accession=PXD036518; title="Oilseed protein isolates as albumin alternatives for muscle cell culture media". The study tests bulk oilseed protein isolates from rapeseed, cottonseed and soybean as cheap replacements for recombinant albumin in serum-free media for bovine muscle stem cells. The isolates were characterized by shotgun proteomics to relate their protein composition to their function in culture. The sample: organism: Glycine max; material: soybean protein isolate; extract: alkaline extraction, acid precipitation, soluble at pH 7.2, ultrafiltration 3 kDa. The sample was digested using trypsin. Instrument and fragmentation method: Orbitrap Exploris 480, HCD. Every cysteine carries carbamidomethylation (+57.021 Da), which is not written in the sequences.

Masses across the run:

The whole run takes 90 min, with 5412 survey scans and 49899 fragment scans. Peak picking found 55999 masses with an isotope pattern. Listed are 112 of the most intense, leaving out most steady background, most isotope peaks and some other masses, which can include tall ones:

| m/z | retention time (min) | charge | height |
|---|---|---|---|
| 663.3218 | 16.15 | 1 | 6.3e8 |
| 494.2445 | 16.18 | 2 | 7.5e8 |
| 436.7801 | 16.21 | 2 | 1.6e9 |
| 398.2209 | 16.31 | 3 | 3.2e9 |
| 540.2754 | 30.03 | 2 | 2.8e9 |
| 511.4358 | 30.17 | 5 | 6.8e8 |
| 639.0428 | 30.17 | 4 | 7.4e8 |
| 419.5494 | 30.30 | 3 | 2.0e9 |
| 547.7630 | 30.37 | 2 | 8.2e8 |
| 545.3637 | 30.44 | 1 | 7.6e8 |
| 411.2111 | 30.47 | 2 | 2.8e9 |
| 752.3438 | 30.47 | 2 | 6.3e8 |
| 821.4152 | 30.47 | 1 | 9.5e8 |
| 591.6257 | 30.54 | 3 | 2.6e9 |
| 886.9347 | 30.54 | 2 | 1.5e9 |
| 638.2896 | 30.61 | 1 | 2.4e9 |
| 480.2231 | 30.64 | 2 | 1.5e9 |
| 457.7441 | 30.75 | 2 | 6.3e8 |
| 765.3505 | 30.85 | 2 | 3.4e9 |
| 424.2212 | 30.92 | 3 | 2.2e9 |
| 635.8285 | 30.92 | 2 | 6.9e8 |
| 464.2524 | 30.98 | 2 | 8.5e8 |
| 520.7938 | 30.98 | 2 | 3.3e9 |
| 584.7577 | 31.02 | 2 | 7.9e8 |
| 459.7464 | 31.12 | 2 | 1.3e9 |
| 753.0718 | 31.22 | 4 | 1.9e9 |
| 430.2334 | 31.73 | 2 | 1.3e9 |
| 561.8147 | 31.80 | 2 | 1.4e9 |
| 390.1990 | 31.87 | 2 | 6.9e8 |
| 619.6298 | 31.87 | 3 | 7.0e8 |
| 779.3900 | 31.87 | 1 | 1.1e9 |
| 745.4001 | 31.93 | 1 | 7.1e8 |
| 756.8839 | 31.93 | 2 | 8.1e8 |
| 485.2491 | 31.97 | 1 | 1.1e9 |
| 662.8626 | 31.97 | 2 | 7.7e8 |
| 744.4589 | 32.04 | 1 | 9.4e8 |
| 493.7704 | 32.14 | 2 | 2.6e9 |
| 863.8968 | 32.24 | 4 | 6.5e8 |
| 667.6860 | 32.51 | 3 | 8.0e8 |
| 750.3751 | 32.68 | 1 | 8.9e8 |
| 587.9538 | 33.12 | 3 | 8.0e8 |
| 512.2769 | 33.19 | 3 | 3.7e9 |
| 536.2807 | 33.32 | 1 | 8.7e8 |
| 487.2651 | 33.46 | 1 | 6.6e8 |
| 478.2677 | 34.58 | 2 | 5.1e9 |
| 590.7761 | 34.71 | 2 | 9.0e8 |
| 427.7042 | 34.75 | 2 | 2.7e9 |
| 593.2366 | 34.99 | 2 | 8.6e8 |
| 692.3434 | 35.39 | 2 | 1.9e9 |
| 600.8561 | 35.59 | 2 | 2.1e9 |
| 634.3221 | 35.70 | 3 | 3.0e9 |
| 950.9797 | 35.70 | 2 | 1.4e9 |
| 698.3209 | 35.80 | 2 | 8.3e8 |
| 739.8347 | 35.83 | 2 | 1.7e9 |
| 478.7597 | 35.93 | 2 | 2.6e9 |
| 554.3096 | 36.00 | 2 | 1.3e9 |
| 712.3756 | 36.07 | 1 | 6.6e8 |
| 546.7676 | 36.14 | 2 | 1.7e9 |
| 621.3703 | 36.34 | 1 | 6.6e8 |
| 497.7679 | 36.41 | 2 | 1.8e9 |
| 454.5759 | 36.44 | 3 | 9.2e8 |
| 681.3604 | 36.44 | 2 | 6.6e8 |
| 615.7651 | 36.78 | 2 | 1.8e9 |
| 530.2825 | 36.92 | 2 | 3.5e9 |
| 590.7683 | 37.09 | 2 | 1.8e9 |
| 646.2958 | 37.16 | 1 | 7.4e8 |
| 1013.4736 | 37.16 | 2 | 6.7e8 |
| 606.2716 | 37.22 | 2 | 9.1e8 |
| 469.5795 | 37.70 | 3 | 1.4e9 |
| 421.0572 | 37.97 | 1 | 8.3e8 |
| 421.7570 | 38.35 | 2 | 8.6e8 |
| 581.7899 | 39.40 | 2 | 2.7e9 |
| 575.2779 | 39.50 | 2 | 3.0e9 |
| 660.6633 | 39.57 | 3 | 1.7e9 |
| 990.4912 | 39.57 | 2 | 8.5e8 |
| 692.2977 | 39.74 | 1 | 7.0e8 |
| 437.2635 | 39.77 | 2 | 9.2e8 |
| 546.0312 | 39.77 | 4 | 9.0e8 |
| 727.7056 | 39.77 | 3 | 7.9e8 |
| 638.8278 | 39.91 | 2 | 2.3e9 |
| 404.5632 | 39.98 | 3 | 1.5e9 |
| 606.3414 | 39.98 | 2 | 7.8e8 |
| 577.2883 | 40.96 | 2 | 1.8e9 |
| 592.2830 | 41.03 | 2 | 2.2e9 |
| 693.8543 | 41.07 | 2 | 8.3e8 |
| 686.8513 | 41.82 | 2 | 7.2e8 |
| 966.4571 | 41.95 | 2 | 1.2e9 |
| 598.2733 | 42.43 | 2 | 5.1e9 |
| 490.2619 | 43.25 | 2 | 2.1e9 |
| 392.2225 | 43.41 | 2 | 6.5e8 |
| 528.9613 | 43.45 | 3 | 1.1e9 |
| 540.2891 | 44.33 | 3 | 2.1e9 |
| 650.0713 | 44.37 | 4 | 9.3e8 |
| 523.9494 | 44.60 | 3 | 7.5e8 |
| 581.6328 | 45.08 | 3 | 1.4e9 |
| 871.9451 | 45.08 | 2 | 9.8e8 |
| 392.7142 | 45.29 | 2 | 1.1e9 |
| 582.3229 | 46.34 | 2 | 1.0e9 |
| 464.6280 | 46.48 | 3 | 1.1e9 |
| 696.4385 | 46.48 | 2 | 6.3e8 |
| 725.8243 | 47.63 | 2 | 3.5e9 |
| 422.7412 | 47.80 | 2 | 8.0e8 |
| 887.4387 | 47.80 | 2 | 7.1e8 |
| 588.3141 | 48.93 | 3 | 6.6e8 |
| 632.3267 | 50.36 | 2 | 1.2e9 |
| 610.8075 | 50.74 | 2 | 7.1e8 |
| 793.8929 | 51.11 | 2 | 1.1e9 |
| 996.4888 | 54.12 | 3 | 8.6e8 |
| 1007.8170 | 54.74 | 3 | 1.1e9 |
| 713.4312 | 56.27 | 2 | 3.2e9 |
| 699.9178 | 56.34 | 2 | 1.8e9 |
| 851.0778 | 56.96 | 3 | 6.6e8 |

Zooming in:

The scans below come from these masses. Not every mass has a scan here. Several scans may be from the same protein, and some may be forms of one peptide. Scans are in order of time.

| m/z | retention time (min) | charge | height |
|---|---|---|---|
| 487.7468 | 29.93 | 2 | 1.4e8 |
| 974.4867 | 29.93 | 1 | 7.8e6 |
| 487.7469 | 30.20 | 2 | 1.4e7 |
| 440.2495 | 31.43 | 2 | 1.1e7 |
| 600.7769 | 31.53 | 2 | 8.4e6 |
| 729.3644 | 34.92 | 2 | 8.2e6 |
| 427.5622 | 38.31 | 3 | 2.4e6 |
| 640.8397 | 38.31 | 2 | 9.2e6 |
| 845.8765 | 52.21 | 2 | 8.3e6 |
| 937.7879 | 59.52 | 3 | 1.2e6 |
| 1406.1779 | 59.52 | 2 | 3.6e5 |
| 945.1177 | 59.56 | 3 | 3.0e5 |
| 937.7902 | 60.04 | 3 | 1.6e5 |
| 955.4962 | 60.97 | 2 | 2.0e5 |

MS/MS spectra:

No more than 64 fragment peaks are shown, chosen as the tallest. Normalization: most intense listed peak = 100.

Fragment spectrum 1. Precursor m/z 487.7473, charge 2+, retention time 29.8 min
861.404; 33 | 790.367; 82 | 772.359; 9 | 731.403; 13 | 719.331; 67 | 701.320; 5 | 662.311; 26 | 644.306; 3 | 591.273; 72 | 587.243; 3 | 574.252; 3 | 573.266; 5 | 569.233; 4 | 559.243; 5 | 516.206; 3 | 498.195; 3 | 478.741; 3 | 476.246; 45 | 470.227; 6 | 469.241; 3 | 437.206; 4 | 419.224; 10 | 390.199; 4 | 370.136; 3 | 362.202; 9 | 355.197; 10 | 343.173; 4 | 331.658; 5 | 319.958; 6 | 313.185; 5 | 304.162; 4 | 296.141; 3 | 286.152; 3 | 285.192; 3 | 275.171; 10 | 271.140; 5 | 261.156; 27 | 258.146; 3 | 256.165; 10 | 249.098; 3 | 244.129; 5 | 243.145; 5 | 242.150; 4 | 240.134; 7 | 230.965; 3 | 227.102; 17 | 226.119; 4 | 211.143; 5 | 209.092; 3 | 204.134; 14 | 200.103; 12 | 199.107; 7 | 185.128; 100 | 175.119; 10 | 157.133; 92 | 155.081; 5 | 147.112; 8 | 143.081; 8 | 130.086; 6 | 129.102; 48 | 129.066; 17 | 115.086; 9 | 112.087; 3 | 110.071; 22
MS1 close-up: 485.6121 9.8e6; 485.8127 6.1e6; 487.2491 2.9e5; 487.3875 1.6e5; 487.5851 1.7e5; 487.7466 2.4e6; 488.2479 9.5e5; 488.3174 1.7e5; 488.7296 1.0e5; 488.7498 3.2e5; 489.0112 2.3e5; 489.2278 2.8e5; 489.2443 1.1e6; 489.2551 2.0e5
Candidate peptides:
  LAAGAN[Deamidated]GGSAGK [99%]
From: Bet v I/Major latex protein domain-containing protein (LOC100527731, C6T588)
Peak annotations:
| m/z | ion |
|---|---|
| 185.128 | b2 |
| 157.133 | a2 |
| 790.367 | y10 |
| 591.273 | y7 |
| 719.331 | y9 |
| 129.102 | y1-H2O |
| 476.246 | y6 |
| 861.404 | y11 |
| 662.311 | y8 |
| 129.066 | internal-AG |
| 204.134 | y2 |
| 200.103 | internal-AAG |
| 419.224 | y5 |
| 275.171 | y3 |
| 256.165 | b3 |
| 772.359 | y10-H2O |
| 115.086 | internal-AA-CO |
| 362.202 | y4 |
| 147.112 | y1 |
| 143.081 | internal-AA |
| 130.086 | y1-NH3 |
| 701.320 | y9-H2O |
| 271.140 | internal-AAGA |
| 573.266 | y7-H2O |
| 313.185 | b4 |
| 331.658 | y8^2 |
| 296.141 | y7^2 |
| 258.146 | y3-NH3 |
| 285.192 | a4 |
| 478.741 | precursor-H2O^2 |

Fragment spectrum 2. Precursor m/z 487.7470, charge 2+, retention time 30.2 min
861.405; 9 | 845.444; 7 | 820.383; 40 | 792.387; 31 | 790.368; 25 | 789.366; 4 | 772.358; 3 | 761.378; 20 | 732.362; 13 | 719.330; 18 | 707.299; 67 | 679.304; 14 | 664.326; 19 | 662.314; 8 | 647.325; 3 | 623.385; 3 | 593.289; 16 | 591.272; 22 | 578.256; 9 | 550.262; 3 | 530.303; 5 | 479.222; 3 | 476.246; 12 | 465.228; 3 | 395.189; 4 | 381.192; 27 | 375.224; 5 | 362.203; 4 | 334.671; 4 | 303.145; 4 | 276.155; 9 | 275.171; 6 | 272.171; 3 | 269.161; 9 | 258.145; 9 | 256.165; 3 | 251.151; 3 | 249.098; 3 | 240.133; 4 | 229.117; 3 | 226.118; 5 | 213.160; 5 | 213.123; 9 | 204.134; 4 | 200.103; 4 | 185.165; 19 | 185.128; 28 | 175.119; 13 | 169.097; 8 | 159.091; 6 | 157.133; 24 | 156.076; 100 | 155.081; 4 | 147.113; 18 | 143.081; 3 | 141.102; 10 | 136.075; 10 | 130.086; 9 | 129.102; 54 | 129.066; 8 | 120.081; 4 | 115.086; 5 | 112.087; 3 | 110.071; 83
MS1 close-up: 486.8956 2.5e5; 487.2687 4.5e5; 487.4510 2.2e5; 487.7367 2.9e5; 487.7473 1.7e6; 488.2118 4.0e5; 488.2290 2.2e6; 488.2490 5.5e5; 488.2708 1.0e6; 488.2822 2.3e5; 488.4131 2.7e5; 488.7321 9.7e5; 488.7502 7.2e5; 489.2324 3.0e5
The same precursor as scan 1 and at about the same time. The peaks in common include scan 1's y3, y4, y6, y7, y8, y9, y10 and y11.
Candidate peptides:
  LAAGAN[Deamidated]GGSAGK [99%]
From: Bet v I/Major latex protein domain-containing protein (LOC100527731, C6T588)
Peak annotations:
| m/z | ion |
|---|---|
| 129.102 | y1-H2O |
| 185.128 | b2 |
| 790.368 | y10 |
| 157.133 | a2 |
| 591.272 | y7 |
| 719.330 | y9 |
| 147.113 | y1 |
| 476.246 | y6 |
| 130.086 | y1-NH3 |
| 861.405 | y11 |
| 258.145 | y3-NH3 |
| 662.314 | y8 |
| 275.171 | y3 |
| 200.103 | internal-AAG |
| 362.203 | y4 |
| 204.134 | y2 |
| 256.165 | b3 |
| 772.358 | y10-H2O |

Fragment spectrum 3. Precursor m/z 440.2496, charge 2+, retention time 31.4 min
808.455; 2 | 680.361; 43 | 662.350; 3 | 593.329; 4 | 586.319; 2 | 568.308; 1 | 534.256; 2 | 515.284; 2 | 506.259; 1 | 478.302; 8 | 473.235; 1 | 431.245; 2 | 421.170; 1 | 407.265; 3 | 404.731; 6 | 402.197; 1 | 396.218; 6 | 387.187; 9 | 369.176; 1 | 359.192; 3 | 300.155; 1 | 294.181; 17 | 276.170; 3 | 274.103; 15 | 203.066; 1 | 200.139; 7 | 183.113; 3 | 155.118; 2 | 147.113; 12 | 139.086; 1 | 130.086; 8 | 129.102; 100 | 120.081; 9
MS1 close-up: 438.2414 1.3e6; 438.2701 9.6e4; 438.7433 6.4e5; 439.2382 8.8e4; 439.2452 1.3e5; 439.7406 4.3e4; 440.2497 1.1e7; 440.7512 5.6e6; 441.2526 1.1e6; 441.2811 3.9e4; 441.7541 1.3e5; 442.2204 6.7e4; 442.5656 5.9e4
Candidate peptides:
  AKSDALFK [99%]
From: Bet v I/Major latex protein domain-containing protein (LOC100527731, C6T588)
Peak annotations:
| m/z | ion |
|---|---|
| 129.102 | y1-H2O |
| 680.361 | y6 |
| 294.181 | y2 |
| 274.103 | internal-SDA |
| 147.113 | y1 |
| 120.081 | immonium F |
| 387.187 | internal-SDAL |
| 478.302 | y4 |
| 130.086 | y1-NH3 |
| 200.139 | b2 |
| 404.731 | y7^2 |
| 396.218 | y7-NH3^2 |
| 593.329 | y5 |
| 183.113 | b2-NH3 |
| 407.265 | y3 |
| 662.350 | y6-H2O |
| 276.170 | y2-H2O |
| 808.455 | y7 |
| 586.319 | b6 |
| 431.245 | precursor-H2O^2 |
| 300.155 | internal-DAL |
| 402.197 | b4 |
| 568.308 | b6-H2O |
| 203.066 | internal-SD |
| 473.235 | b5 |

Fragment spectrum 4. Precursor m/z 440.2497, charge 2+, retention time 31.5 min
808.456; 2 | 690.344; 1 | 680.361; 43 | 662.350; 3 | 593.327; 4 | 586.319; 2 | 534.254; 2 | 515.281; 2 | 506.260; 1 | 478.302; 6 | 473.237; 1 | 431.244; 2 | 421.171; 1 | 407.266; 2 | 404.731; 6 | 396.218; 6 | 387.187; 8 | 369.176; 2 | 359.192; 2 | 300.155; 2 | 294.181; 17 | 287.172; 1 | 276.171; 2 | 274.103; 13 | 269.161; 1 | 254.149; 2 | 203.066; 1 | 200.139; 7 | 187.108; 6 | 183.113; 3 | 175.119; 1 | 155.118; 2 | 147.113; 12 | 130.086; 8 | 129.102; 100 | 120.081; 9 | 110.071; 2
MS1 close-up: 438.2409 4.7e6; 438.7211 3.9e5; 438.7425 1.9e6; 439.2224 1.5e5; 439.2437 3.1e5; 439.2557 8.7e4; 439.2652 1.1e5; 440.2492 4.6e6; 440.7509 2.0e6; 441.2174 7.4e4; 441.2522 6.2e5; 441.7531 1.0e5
Same precursor as scan 3 and at about the same time. Recurring here: scan 3's y1, y2, y3, y4, y5, y6, y7 and y7^2.
Candidate peptides:
  AKSDALFK [99%]
From: Bet v I/Major latex protein domain-containing protein (LOC100527731, C6T588)
Peak annotations:
| m/z | ion |
|---|---|
| 129.102 | y1-H2O |
| 680.361 | y6 |
| 294.181 | y2 |
| 274.103 | internal-SDA |
| 147.113 | y1 |
| 120.081 | immonium F |
| 387.187 | internal-SDAL |
| 130.086 | y1-NH3 |
| 200.139 | b2 |
| 404.731 | y7^2 |
| 478.302 | y4 |
| 396.218 | y7-NH3^2 |
| 593.327 | y5 |
| 183.113 | b2-NH3 |
| 662.350 | y6-H2O |
| 431.244 | precursor-H2O^2 |
| 276.171 | y2-H2O |
| 586.319 | b6 |
| 407.266 | y3 |
| 808.456 | y7 |
| 300.155 | internal-DAL |
| 203.066 | internal-SD |
| 287.172 | b3 |
| 269.161 | b3-H2O |
| 473.237 | b5 |

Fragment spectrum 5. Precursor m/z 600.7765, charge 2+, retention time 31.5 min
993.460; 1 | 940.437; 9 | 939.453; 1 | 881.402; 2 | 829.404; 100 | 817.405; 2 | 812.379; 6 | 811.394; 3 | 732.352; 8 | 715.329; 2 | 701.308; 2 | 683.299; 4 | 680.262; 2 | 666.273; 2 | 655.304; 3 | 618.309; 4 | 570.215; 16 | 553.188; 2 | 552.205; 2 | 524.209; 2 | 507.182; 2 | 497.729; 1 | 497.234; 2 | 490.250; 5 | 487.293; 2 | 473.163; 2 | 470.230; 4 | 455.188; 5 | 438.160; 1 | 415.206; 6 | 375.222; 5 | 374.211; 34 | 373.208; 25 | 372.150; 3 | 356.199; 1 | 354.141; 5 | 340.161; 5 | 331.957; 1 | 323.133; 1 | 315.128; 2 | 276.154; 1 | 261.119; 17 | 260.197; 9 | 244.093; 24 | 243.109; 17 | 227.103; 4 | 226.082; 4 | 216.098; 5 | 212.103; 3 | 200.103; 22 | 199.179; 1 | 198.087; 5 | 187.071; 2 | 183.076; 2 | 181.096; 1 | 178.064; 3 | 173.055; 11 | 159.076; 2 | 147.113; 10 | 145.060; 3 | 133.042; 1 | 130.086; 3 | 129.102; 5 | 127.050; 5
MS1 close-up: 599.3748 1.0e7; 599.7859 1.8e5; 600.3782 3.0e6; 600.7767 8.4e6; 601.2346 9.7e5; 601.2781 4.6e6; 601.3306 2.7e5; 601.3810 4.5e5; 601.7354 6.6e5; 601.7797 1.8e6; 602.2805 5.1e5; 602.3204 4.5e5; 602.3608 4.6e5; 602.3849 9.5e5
Candidate peptides:
  GDAQPNQDDLK [99%]
From: Bet v I/Major latex protein domain-containing protein (LOC100527731, C6T588)
Peak annotations:
| m/z | ion |
|---|---|
| 829.404 | y7 |
| 244.093 | b3 |
| 200.103 | internal-AQ |
| 243.109 | internal-NQ |
| 570.215 | internal-PNQDD |
| 173.055 | b2 |
| 147.113 | y1 |
| 260.197 | y2 |
| 940.437 | y8-NH3 |
| 732.352 | y6 |
| 415.206 | y7^2 |
| 812.379 | y7-NH3 |
| 455.188 | internal-PNQD |
| 216.098 | a3 |
| 129.102 | y1-H2O |
| 490.250 | y4 |
| 354.141 | b4-H2O |
| 375.222 | y3 |
| 340.161 | internal-QPN |
| 618.309 | y5 |
| 683.299 | internal-PNQDDL |
| 470.230 | y8-H2O^2 |
| 226.082 | b3-H2O |
| 145.060 | a2 |
| 130.086 | y1-NH3 |
| 212.103 | internal-PN |
| 811.394 | y7-H2O |
| 372.150 | b4 |
| 187.071 | internal-DA |
| 159.076 | internal-DA-CO |
| 473.163 | internal-NQDD |
| 715.329 | y6-NH3 |
| 315.128 | internal-DAQ |
| 939.453 | y8-H2O |

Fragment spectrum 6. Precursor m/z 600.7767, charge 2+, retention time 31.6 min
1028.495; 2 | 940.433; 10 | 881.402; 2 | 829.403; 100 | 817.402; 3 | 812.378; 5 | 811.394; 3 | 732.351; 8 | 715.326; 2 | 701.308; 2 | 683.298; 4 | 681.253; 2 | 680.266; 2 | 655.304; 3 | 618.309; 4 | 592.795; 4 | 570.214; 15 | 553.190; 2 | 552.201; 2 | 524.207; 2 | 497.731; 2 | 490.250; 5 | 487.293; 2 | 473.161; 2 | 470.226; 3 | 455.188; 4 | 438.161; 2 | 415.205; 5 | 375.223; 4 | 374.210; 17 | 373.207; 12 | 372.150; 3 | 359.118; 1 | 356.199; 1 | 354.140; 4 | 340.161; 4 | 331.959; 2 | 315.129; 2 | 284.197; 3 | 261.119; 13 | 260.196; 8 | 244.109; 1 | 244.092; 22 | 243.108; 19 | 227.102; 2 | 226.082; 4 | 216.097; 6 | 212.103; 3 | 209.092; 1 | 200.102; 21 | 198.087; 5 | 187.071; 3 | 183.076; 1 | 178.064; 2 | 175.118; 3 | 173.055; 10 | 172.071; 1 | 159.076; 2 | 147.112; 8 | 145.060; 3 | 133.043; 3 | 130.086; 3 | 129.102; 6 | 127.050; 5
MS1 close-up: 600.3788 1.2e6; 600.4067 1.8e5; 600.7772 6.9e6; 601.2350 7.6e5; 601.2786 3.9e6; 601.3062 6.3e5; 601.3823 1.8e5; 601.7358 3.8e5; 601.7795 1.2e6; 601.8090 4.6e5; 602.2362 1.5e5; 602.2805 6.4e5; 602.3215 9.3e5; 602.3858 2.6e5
Same precursor as scan 5 and at about the same time. Recurring here: scan 5's y1, y2, y3, y4, y5, y6, y7 and y7^2.
Candidate peptides:
  GDAQPNQDDLK [99%]
From: Bet v I/Major latex protein domain-containing protein (LOC100527731, C6T588)
Peak annotations:
| m/z | ion |
|---|---|
| 829.403 | y7 |
| 244.092 | b3 |
| 200.102 | internal-AQ |
| 243.108 | internal-NQ |
| 570.214 | internal-PNQDD |
| 173.055 | b2 |
| 940.433 | y8-NH3 |
| 147.112 | y1 |
| 260.196 | y2 |
| 732.351 | y6 |
| 216.097 | a3 |
| 129.102 | y1-H2O |
| 490.250 | y4 |
| 415.205 | y7^2 |
| 812.378 | y7-NH3 |
| 340.161 | internal-QPN |
| 455.188 | internal-PNQD |
| 354.140 | b4-H2O |
| 375.223 | y3 |
| 618.309 | y5 |
| 226.082 | b3-H2O |
| 683.298 | internal-PNQDDL |
| 145.060 | a2 |
| 130.086 | y1-NH3 |
| 811.394 | y7-H2O |
| 372.150 | b4 |
| 212.103 | internal-PN |
| 470.226 | y8-H2O^2 |
| 187.071 | internal-DA |
| 159.076 | internal-DA-CO |
| 715.326 | y6-NH3 |
| 473.161 | internal-NQDD |
| 1028.495 | y9 |
| 315.129 | internal-DAQ |
| 359.118 | internal-QDD |

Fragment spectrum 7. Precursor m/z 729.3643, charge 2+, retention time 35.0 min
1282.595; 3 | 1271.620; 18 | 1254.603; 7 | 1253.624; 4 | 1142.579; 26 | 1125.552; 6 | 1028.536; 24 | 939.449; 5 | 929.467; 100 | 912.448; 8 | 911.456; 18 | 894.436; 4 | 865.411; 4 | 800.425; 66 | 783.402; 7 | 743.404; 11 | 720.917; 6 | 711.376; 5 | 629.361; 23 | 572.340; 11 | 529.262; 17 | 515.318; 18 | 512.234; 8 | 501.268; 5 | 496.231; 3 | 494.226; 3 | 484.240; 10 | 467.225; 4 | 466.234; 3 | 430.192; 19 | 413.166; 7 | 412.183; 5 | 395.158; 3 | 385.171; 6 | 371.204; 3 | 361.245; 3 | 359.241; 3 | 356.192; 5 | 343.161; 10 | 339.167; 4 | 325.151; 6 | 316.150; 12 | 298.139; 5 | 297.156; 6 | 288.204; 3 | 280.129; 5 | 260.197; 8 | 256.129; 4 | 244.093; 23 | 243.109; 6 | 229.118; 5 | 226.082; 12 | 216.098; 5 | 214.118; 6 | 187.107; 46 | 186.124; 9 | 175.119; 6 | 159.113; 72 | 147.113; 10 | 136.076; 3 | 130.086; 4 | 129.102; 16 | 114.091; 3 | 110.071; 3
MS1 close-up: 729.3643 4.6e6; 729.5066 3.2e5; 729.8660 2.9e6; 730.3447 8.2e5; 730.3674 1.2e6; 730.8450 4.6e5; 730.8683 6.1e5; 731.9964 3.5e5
Candidate peptides:
  SVENVEGNGGPGTIK [99%]
From: Bet v I/Major latex protein domain-containing protein (LOC100527731, C6T588)
Peak annotations:
| m/z | ion |
|---|---|
| 929.467 | y10 |
| 159.113 | a2 |
| 800.425 | y9 |
| 187.107 | b2 |
| 1142.579 | y12 |
| 1028.536 | y11 |
| 629.361 | y7 |
| 244.093 | internal-EN |
| 430.192 | b4 |
| 911.456 | y10-H2O |
| 515.318 | y5 |
| 1271.620 | y13 |
| 529.262 | b5 |
| 129.102 | y1-H2O |
| 316.150 | b3 |
| 226.082 | internal-EN-H2O |
| 743.404 | y8 |
| 572.340 | y6 |
| 343.161 | internal-VEN |
| 147.113 | y1 |
| 186.124 | internal-NV-CO |
| 912.448 | y10-NH3 |
| 512.234 | b5-NH3 |
| 260.197 | y2 |
| 1254.603 | y13-NH3 |
| 783.402 | y9-NH3 |
| 413.166 | b4-NH3 |
| 325.151 | internal-VEN-H2O |
| 214.118 | internal-NV |
| 1125.552 | y12-NH3 |
| 501.268 | a5 |
| 298.139 | b3-H2O |
| 412.183 | b4-H2O |
| 229.118 | internal-VE |
| 216.098 | internal-EN-CO |
| 256.129 | internal-PGT |
| 130.086 | y1-NH3 |
| 361.245 | y3 |

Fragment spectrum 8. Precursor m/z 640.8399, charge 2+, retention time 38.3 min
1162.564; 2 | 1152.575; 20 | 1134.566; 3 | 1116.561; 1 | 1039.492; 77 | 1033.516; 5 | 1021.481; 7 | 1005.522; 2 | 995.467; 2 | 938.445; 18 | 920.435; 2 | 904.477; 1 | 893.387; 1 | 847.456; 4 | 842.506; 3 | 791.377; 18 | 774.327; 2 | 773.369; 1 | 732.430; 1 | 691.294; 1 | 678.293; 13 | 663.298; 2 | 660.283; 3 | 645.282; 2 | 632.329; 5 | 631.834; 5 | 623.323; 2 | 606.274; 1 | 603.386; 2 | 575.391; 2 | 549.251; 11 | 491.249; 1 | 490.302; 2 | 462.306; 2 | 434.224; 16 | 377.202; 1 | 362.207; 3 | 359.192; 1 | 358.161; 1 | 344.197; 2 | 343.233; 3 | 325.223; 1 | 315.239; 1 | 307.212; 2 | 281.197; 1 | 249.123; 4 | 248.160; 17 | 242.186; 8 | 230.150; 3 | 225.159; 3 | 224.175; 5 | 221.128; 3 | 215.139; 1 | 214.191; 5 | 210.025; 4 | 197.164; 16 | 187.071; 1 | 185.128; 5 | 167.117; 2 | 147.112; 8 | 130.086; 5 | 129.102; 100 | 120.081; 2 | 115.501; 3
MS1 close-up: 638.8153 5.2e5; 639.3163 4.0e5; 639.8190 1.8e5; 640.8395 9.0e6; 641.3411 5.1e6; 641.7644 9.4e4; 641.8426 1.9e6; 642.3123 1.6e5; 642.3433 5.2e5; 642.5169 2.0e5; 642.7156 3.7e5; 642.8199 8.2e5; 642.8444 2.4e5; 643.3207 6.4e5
Candidate peptides:
  KITFLEDGETK [99%]
From: Bet v I/Major latex protein domain-containing protein (LOC100527731, C6T588)
Peak annotations:
| m/z | ion |
|---|---|
| 129.102 | y1-H2O |
| 1039.492 | y9 |
| 1152.575 | y10 |
| 938.445 | y8 |
| 791.377 | y7 |
| 248.160 | y2 |
| 434.224 | y4 |
| 678.293 | y6 |
| 549.251 | y5 |
| 147.112 | y1 |
| 242.186 | b2 |
| 1021.481 | y9-H2O |
| 1033.516 | b9 |
| 632.329 | precursor-NH3^2 |
| 224.175 | b2-H2O |
| 214.191 | a2 |
| 130.086 | y1-NH3 |
| 631.834 | precursor-H2O^2 |
| 249.123 | internal-TF |
| 847.456 | b7 |
| 225.159 | b2-NH3 |
| 1134.566 | b10 |
| 660.283 | y6-H2O |
| 221.128 | internal-TF-CO |
| 343.233 | b3 |
| 362.207 | internal-ITF |
| 230.150 | y2-H2O |
| 120.081 | immonium F |
| 490.302 | b4 |
| 462.306 | a4 |
| 344.197 | internal-ITF-H2O |
| 575.391 | a5 |
| 603.386 | b5 |
| 920.435 | y8-H2O |
| 1005.522 | a9 |
| 491.249 | internal-TFLE |
| 215.139 | internal-IT |
| 732.430 | b6 |
| 377.202 | y3 |
| 1116.561 | b10-H2O |
| 773.369 | y7-H2O |
| 315.239 | a3 |
| 359.192 | y3-H2O |
| 904.477 | b8 |
| 358.161 | internal-LED |
| 325.223 | b3-H2O |
| 187.071 | internal-GE |

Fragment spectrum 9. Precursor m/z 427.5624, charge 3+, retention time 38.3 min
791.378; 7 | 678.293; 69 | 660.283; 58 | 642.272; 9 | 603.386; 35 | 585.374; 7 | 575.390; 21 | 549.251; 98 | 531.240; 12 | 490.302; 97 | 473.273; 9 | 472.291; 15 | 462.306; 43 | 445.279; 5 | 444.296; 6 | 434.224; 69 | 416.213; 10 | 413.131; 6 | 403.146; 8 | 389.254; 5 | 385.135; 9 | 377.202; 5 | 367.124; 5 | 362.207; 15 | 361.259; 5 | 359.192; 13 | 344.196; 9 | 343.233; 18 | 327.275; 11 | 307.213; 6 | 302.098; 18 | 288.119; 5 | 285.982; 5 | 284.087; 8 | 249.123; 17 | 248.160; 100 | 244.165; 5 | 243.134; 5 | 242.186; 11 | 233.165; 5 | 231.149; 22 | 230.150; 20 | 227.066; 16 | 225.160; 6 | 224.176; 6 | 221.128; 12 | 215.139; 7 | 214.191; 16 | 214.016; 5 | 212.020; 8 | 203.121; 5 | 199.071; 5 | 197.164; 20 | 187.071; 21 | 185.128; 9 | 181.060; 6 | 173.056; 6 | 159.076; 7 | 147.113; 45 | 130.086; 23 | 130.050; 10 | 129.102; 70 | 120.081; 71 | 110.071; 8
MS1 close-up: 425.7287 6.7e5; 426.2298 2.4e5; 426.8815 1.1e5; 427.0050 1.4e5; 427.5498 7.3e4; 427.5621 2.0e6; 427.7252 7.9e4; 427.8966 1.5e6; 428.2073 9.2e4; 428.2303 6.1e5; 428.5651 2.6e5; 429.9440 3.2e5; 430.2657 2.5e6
Same neutral mass as scan 8, at another charge and at about the same time. Recurring here: that scan's b5, y1, y2, y3, y4, y5, y6 and y7.
Candidate peptides:
  KITFLEDGETK [99%]
From: Bet v I/Major latex protein domain-containing protein (LOC100527731, C6T588)
Peak annotations:
| m/z | ion |
|---|---|
| 248.160 | y2 |
| 549.251 | y5 |
| 490.302 | b4 |
| 120.081 | immonium F |
| 129.102 | y1-H2O |
| 678.293 | y6 |
| 434.224 | y4 |
| 660.283 | y6-H2O |
| 147.113 | y1 |
| 462.306 | a4 |
| 603.386 | b5 |
| 130.086 | y1-NH3 |
| 575.390 | a5 |
| 187.071 | internal-GE |
| 230.150 | y2-H2O |
| 302.098 | internal-EDG |
| 343.233 | b3 |
| 249.123 | internal-TF |
| 214.191 | a2 |
| 362.207 | internal-ITF |
| 472.291 | b4-H2O |
| 359.192 | y3-H2O |
| 221.128 | internal-TF-CO |
| 531.240 | y5-H2O |
| 242.186 | b2 |
| 416.213 | y4-H2O |
| 344.196 | internal-ITF-H2O |
| 473.273 | b4-NH3 |
| 403.146 | internal-DGET |
| 284.087 | internal-EDG-H2O |
| 159.076 | internal-GE-CO |
| 585.374 | b5-H2O |
| 215.139 | internal-IT |
| 791.378 | y7 |
| 173.056 | internal-DG |
| 225.160 | b2-NH3 |
| 224.176 | b2-H2O |
| 288.119 | internal-GET |
| 243.134 | internal-LE |
| 377.202 | y3 |

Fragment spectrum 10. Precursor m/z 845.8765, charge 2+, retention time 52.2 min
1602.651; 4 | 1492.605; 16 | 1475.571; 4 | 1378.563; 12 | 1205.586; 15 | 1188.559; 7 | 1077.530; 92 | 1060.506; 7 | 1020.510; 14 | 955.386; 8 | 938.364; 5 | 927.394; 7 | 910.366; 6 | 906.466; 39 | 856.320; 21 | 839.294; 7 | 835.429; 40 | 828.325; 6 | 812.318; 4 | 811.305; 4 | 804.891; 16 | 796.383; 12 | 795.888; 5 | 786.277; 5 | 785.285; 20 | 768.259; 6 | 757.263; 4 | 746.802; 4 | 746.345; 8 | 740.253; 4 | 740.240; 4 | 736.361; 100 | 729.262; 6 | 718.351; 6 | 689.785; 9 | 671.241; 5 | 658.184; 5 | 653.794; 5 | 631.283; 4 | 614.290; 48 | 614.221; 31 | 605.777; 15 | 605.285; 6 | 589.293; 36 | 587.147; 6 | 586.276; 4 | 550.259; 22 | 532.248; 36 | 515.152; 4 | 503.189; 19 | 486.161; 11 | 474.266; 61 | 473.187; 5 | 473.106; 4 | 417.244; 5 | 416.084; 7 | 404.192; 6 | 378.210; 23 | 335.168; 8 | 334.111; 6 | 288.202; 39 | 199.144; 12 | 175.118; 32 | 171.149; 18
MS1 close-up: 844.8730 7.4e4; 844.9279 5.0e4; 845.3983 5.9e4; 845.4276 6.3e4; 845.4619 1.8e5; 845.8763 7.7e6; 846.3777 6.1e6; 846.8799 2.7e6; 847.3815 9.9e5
Candidate peptides: no confident match

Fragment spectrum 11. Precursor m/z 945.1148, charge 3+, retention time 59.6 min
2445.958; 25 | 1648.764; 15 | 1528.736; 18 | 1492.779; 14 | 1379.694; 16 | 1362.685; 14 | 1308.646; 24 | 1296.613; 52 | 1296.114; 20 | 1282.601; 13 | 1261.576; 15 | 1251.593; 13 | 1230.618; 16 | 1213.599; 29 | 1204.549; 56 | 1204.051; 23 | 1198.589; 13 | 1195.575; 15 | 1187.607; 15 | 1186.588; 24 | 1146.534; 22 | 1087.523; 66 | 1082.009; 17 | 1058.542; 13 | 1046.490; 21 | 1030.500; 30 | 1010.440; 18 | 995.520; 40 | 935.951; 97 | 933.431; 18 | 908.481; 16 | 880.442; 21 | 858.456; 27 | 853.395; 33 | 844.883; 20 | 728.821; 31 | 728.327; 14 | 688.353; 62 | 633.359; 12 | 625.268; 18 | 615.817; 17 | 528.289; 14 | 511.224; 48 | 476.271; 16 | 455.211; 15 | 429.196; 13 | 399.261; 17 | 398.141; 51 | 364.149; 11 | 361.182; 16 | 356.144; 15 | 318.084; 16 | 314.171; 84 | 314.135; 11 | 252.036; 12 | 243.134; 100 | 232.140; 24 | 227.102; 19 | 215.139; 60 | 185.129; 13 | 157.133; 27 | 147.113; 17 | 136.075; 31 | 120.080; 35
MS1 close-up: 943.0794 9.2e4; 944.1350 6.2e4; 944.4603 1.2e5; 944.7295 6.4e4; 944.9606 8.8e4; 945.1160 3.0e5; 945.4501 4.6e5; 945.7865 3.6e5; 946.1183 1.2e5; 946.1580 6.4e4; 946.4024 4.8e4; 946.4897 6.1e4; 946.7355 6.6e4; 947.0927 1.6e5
Candidate peptides: unknown

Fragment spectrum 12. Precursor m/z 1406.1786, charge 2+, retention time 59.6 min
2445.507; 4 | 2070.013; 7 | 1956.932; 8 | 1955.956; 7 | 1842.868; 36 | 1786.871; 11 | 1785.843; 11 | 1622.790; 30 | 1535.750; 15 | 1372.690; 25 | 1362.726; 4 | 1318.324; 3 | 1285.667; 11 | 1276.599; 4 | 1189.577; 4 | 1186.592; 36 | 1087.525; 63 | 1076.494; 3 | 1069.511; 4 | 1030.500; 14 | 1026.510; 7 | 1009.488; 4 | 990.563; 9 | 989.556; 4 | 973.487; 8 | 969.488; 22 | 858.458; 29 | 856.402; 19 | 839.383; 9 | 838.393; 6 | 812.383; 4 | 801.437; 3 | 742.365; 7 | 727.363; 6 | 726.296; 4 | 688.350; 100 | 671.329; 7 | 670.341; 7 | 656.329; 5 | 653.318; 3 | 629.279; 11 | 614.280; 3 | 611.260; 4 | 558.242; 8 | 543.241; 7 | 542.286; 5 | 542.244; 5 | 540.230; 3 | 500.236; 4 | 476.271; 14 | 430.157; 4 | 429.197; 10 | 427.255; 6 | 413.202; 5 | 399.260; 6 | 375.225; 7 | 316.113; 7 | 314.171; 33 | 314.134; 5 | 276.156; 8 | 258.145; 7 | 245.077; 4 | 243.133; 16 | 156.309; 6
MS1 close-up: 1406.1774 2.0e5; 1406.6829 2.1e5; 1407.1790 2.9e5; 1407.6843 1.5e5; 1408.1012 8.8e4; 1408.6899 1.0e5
Candidate peptides:
  IEAIDEANLGYSYSVVGGDGLPDTVEK [99%]
From: Bet v I/Major latex protein domain-containing protein (LOC100527731, C6T588)
Peak annotations:
| m/z | ion |
|---|---|
| 688.350 | y6 |
| 1087.525 | y11 |
| 1186.592 | y12 |
| 1842.868 | y18 |
| 314.171 | b3 |
| 1622.790 | y16 |
| 858.458 | y8 |
| 1372.690 | y14 |
| 969.488 | b9 |
| 856.402 | b8 |
| 243.133 | b2 |
| 1535.750 | y15 |
| 1030.500 | y10 |
| 476.271 | y4 |
| 1785.843 | y17 |
| 1285.667 | y13 |
| 429.197 | internal-EAID |
| 839.383 | b8-NH3 |
| 276.156 | y2 |
| 973.487 | y9 |
| 316.113 | internal-DEA |
| 1026.510 | b10 |
| 742.365 | b7 |
| 375.225 | y3 |
| 1955.956 | y19 |
| 671.329 | b6 |
| 2070.013 | y20 |
| 258.145 | y2-H2O |
| 670.341 | y6-H2O |
| 838.393 | b8-H2O |
| 399.260 | a4 |
| 427.255 | b4 |
| 413.202 | internal-PDTV |
| 542.244 | internal-PDTVE |
| 314.134 | internal-PDT |
| 542.286 | b5 |
| 430.157 | internal-DEAN |
| 1069.511 | y11-H2O |
| 1189.577 | b11 |
| 245.077 | internal-DE |
| 1009.488 | b10-NH3 |
| 1276.599 | b12 |
| 801.437 | y7 |
| 653.318 | b6-H2O |

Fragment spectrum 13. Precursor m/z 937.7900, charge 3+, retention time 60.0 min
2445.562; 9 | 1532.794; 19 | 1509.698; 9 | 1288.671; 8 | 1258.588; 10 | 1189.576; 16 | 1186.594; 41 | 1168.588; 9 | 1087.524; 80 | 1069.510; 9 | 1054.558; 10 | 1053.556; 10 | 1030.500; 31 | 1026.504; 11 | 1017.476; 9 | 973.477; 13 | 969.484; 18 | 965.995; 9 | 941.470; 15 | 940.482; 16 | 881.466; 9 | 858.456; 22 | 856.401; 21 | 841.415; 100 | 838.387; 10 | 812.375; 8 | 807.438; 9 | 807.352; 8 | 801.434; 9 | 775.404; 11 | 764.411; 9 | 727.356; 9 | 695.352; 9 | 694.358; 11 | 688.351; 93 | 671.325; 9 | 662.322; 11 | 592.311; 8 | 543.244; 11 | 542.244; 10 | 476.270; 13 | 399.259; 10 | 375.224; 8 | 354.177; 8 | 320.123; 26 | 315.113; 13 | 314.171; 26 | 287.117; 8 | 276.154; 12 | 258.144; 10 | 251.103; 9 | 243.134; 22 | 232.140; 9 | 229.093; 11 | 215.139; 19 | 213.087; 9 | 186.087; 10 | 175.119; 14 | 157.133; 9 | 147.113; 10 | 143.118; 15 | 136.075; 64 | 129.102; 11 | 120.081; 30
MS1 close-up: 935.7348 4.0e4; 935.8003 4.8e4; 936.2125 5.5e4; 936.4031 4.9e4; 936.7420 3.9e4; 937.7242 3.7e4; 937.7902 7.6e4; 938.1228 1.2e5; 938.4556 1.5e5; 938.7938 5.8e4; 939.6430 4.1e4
The same neutral mass as scan 12, at another charge and at about the same time. The peaks in common include that scan's y4, y6, y7, y8, y9, y10, y11 and y12.
Candidate peptides:
  IEAIDEANLGYSYSVVGGDGLPDTVEK [99%]
From: Bet v I/Major latex protein domain-containing protein (LOC100527731, C6T588)
Peak annotations:
| m/z | ion |
|---|---|
| 688.351 | y6 |
| 1087.524 | y11 |
| 136.075 | immonium Y |
| 1186.594 | y12 |
| 1030.500 | y10 |
| 314.171 | b3 |
| 858.456 | y8 |
| 243.134 | b2 |
| 856.401 | b8 |
| 215.139 | a2 |
| 969.484 | b9 |
| 1189.576 | b11 |
| 973.477 | y9 |
| 476.270 | y4 |
| 276.154 | y2 |
| 129.102 | y1-H2O |
| 1026.504 | b10 |
| 147.113 | y1 |
| 186.087 | internal-AN |
| 838.387 | b8-H2O |
| 258.144 | y2-H2O |
| 542.244 | internal-PDTVE |
| 1258.588 | b12-H2O |
| 1069.510 | y11-H2O |
| 671.325 | b6 |
| 801.434 | y7 |
| 1168.588 | y12-H2O |
| 213.087 | internal-PD |
| 251.103 | internal-YS |
| 375.224 | y3 |

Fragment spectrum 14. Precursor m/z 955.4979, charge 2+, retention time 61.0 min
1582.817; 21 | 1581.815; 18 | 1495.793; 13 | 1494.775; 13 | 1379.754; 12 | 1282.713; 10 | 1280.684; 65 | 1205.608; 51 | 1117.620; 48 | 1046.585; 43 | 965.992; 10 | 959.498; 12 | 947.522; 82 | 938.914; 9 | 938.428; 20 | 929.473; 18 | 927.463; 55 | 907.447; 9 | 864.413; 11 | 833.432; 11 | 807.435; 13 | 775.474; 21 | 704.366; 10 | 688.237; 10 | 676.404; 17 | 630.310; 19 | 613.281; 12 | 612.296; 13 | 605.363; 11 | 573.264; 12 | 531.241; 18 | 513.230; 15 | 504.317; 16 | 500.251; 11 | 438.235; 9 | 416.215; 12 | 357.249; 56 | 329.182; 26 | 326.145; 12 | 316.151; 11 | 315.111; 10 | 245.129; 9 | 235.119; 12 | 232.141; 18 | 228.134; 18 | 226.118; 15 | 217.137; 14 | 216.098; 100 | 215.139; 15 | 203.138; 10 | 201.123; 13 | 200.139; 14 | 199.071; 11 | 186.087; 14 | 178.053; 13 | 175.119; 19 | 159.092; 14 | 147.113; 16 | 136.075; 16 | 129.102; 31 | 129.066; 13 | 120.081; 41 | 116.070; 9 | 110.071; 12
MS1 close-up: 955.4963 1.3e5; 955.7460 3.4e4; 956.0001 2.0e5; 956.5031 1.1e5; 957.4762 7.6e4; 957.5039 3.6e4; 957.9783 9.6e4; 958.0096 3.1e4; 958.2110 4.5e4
Candidate peptides:
  TNLSDVYAVGDVATFPLK [99%]
From: monodehydroascorbate reductase (NADH) (LOC100787700, A0A0R0I177)
Peak annotations:
| m/z | ion |
|---|---|
| 216.098 | b2 |
| 947.522 | y9 |
| 1280.684 | y12 |
| 357.249 | y3 |
| 1117.620 | y11 |
| 1046.585 | y10 |
| 120.081 | immonium F |
| 129.102 | y1-H2O |
| 329.182 | b3 |
| 775.474 | y7 |
| 1582.817 | y15 M+1 |
| 630.310 | b6 |
| 531.241 | b5 |
| 1581.815 | y15 |
| 228.134 | internal-NL |
| 676.404 | y6 |
| 136.075 | immonium Y |
| 147.113 | y1 |
| 504.317 | y4 |
| 513.230 | b5-H2O |
| 200.139 | internal-NL-CO |
| 612.296 | b6-H2O |
| 201.123 | internal-LS |
| 1494.775 | y14 |
| 416.215 | b4 |
| 1379.754 | y13 |
| 613.281 | b6-NH3 |
| 864.413 | b8 |
| 199.071 | b2-NH3 |
| 605.363 | y5 |
| 316.151 | internal-LSD |
| 245.129 | internal-FP |

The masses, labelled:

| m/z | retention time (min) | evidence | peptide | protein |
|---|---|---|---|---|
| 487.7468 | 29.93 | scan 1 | LAAGAN[Deamidated]GGSAGK | Bet v I/Major latex protein domain-containing protein (C6T588) |
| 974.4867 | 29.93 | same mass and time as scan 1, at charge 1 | LAAGAN[Deamidated]GGSAGK | Bet v I/Major latex protein domain-containing protein (C6T588) |
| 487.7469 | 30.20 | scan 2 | LAAGAN[Deamidated]GGSAGK | Bet v I/Major latex protein domain-containing protein (C6T588) |
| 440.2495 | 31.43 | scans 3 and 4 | AKSDALFK | Bet v I/Major latex protein domain-containing protein (C6T588) |
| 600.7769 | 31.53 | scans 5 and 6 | GDAQPNQDDLK | Bet v I/Major latex protein domain-containing protein (C6T588) |
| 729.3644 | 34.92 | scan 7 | SVENVEGNGGPGTIK | Bet v I/Major latex protein domain-containing protein (C6T588) |
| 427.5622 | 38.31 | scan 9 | KITFLEDGETK | Bet v I/Major latex protein domain-containing protein (C6T588) |
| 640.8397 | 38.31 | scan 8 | KITFLEDGETK | Bet v I/Major latex protein domain-containing protein (C6T588) |
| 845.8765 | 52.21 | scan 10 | unknown | - |
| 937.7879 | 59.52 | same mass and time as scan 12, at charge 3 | IEAIDEANLGYSYSVVGGDGLPDTVEK | Bet v I/Major latex protein domain-containing protein (C6T588) |
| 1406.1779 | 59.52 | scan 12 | IEAIDEANLGYSYSVVGGDGLPDTVEK | Bet v I/Major latex protein domain-containing protein (C6T588) |
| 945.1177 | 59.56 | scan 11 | unknown | - |
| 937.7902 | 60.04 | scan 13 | IEAIDEANLGYSYSVVGGDGLPDTVEK | Bet v I/Major latex protein domain-containing protein (C6T588) |
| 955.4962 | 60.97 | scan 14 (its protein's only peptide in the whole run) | TNLSDVYAVGDVATFPLK | monodehydroascorbate reductase (NADH) (A0A0R0I177) (rests on one peptide) |

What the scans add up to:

- Scans 1, 2, 3, 4, 5, 6, 7, 8, 9, 12 and 13: 6 peptides of Bet v I/Major latex protein domain-containing protein (LOC100527731, C6T588). These scans cover residues 40-65, 71-97, 104-115, 124-134 and 138-145 of its 158 residues.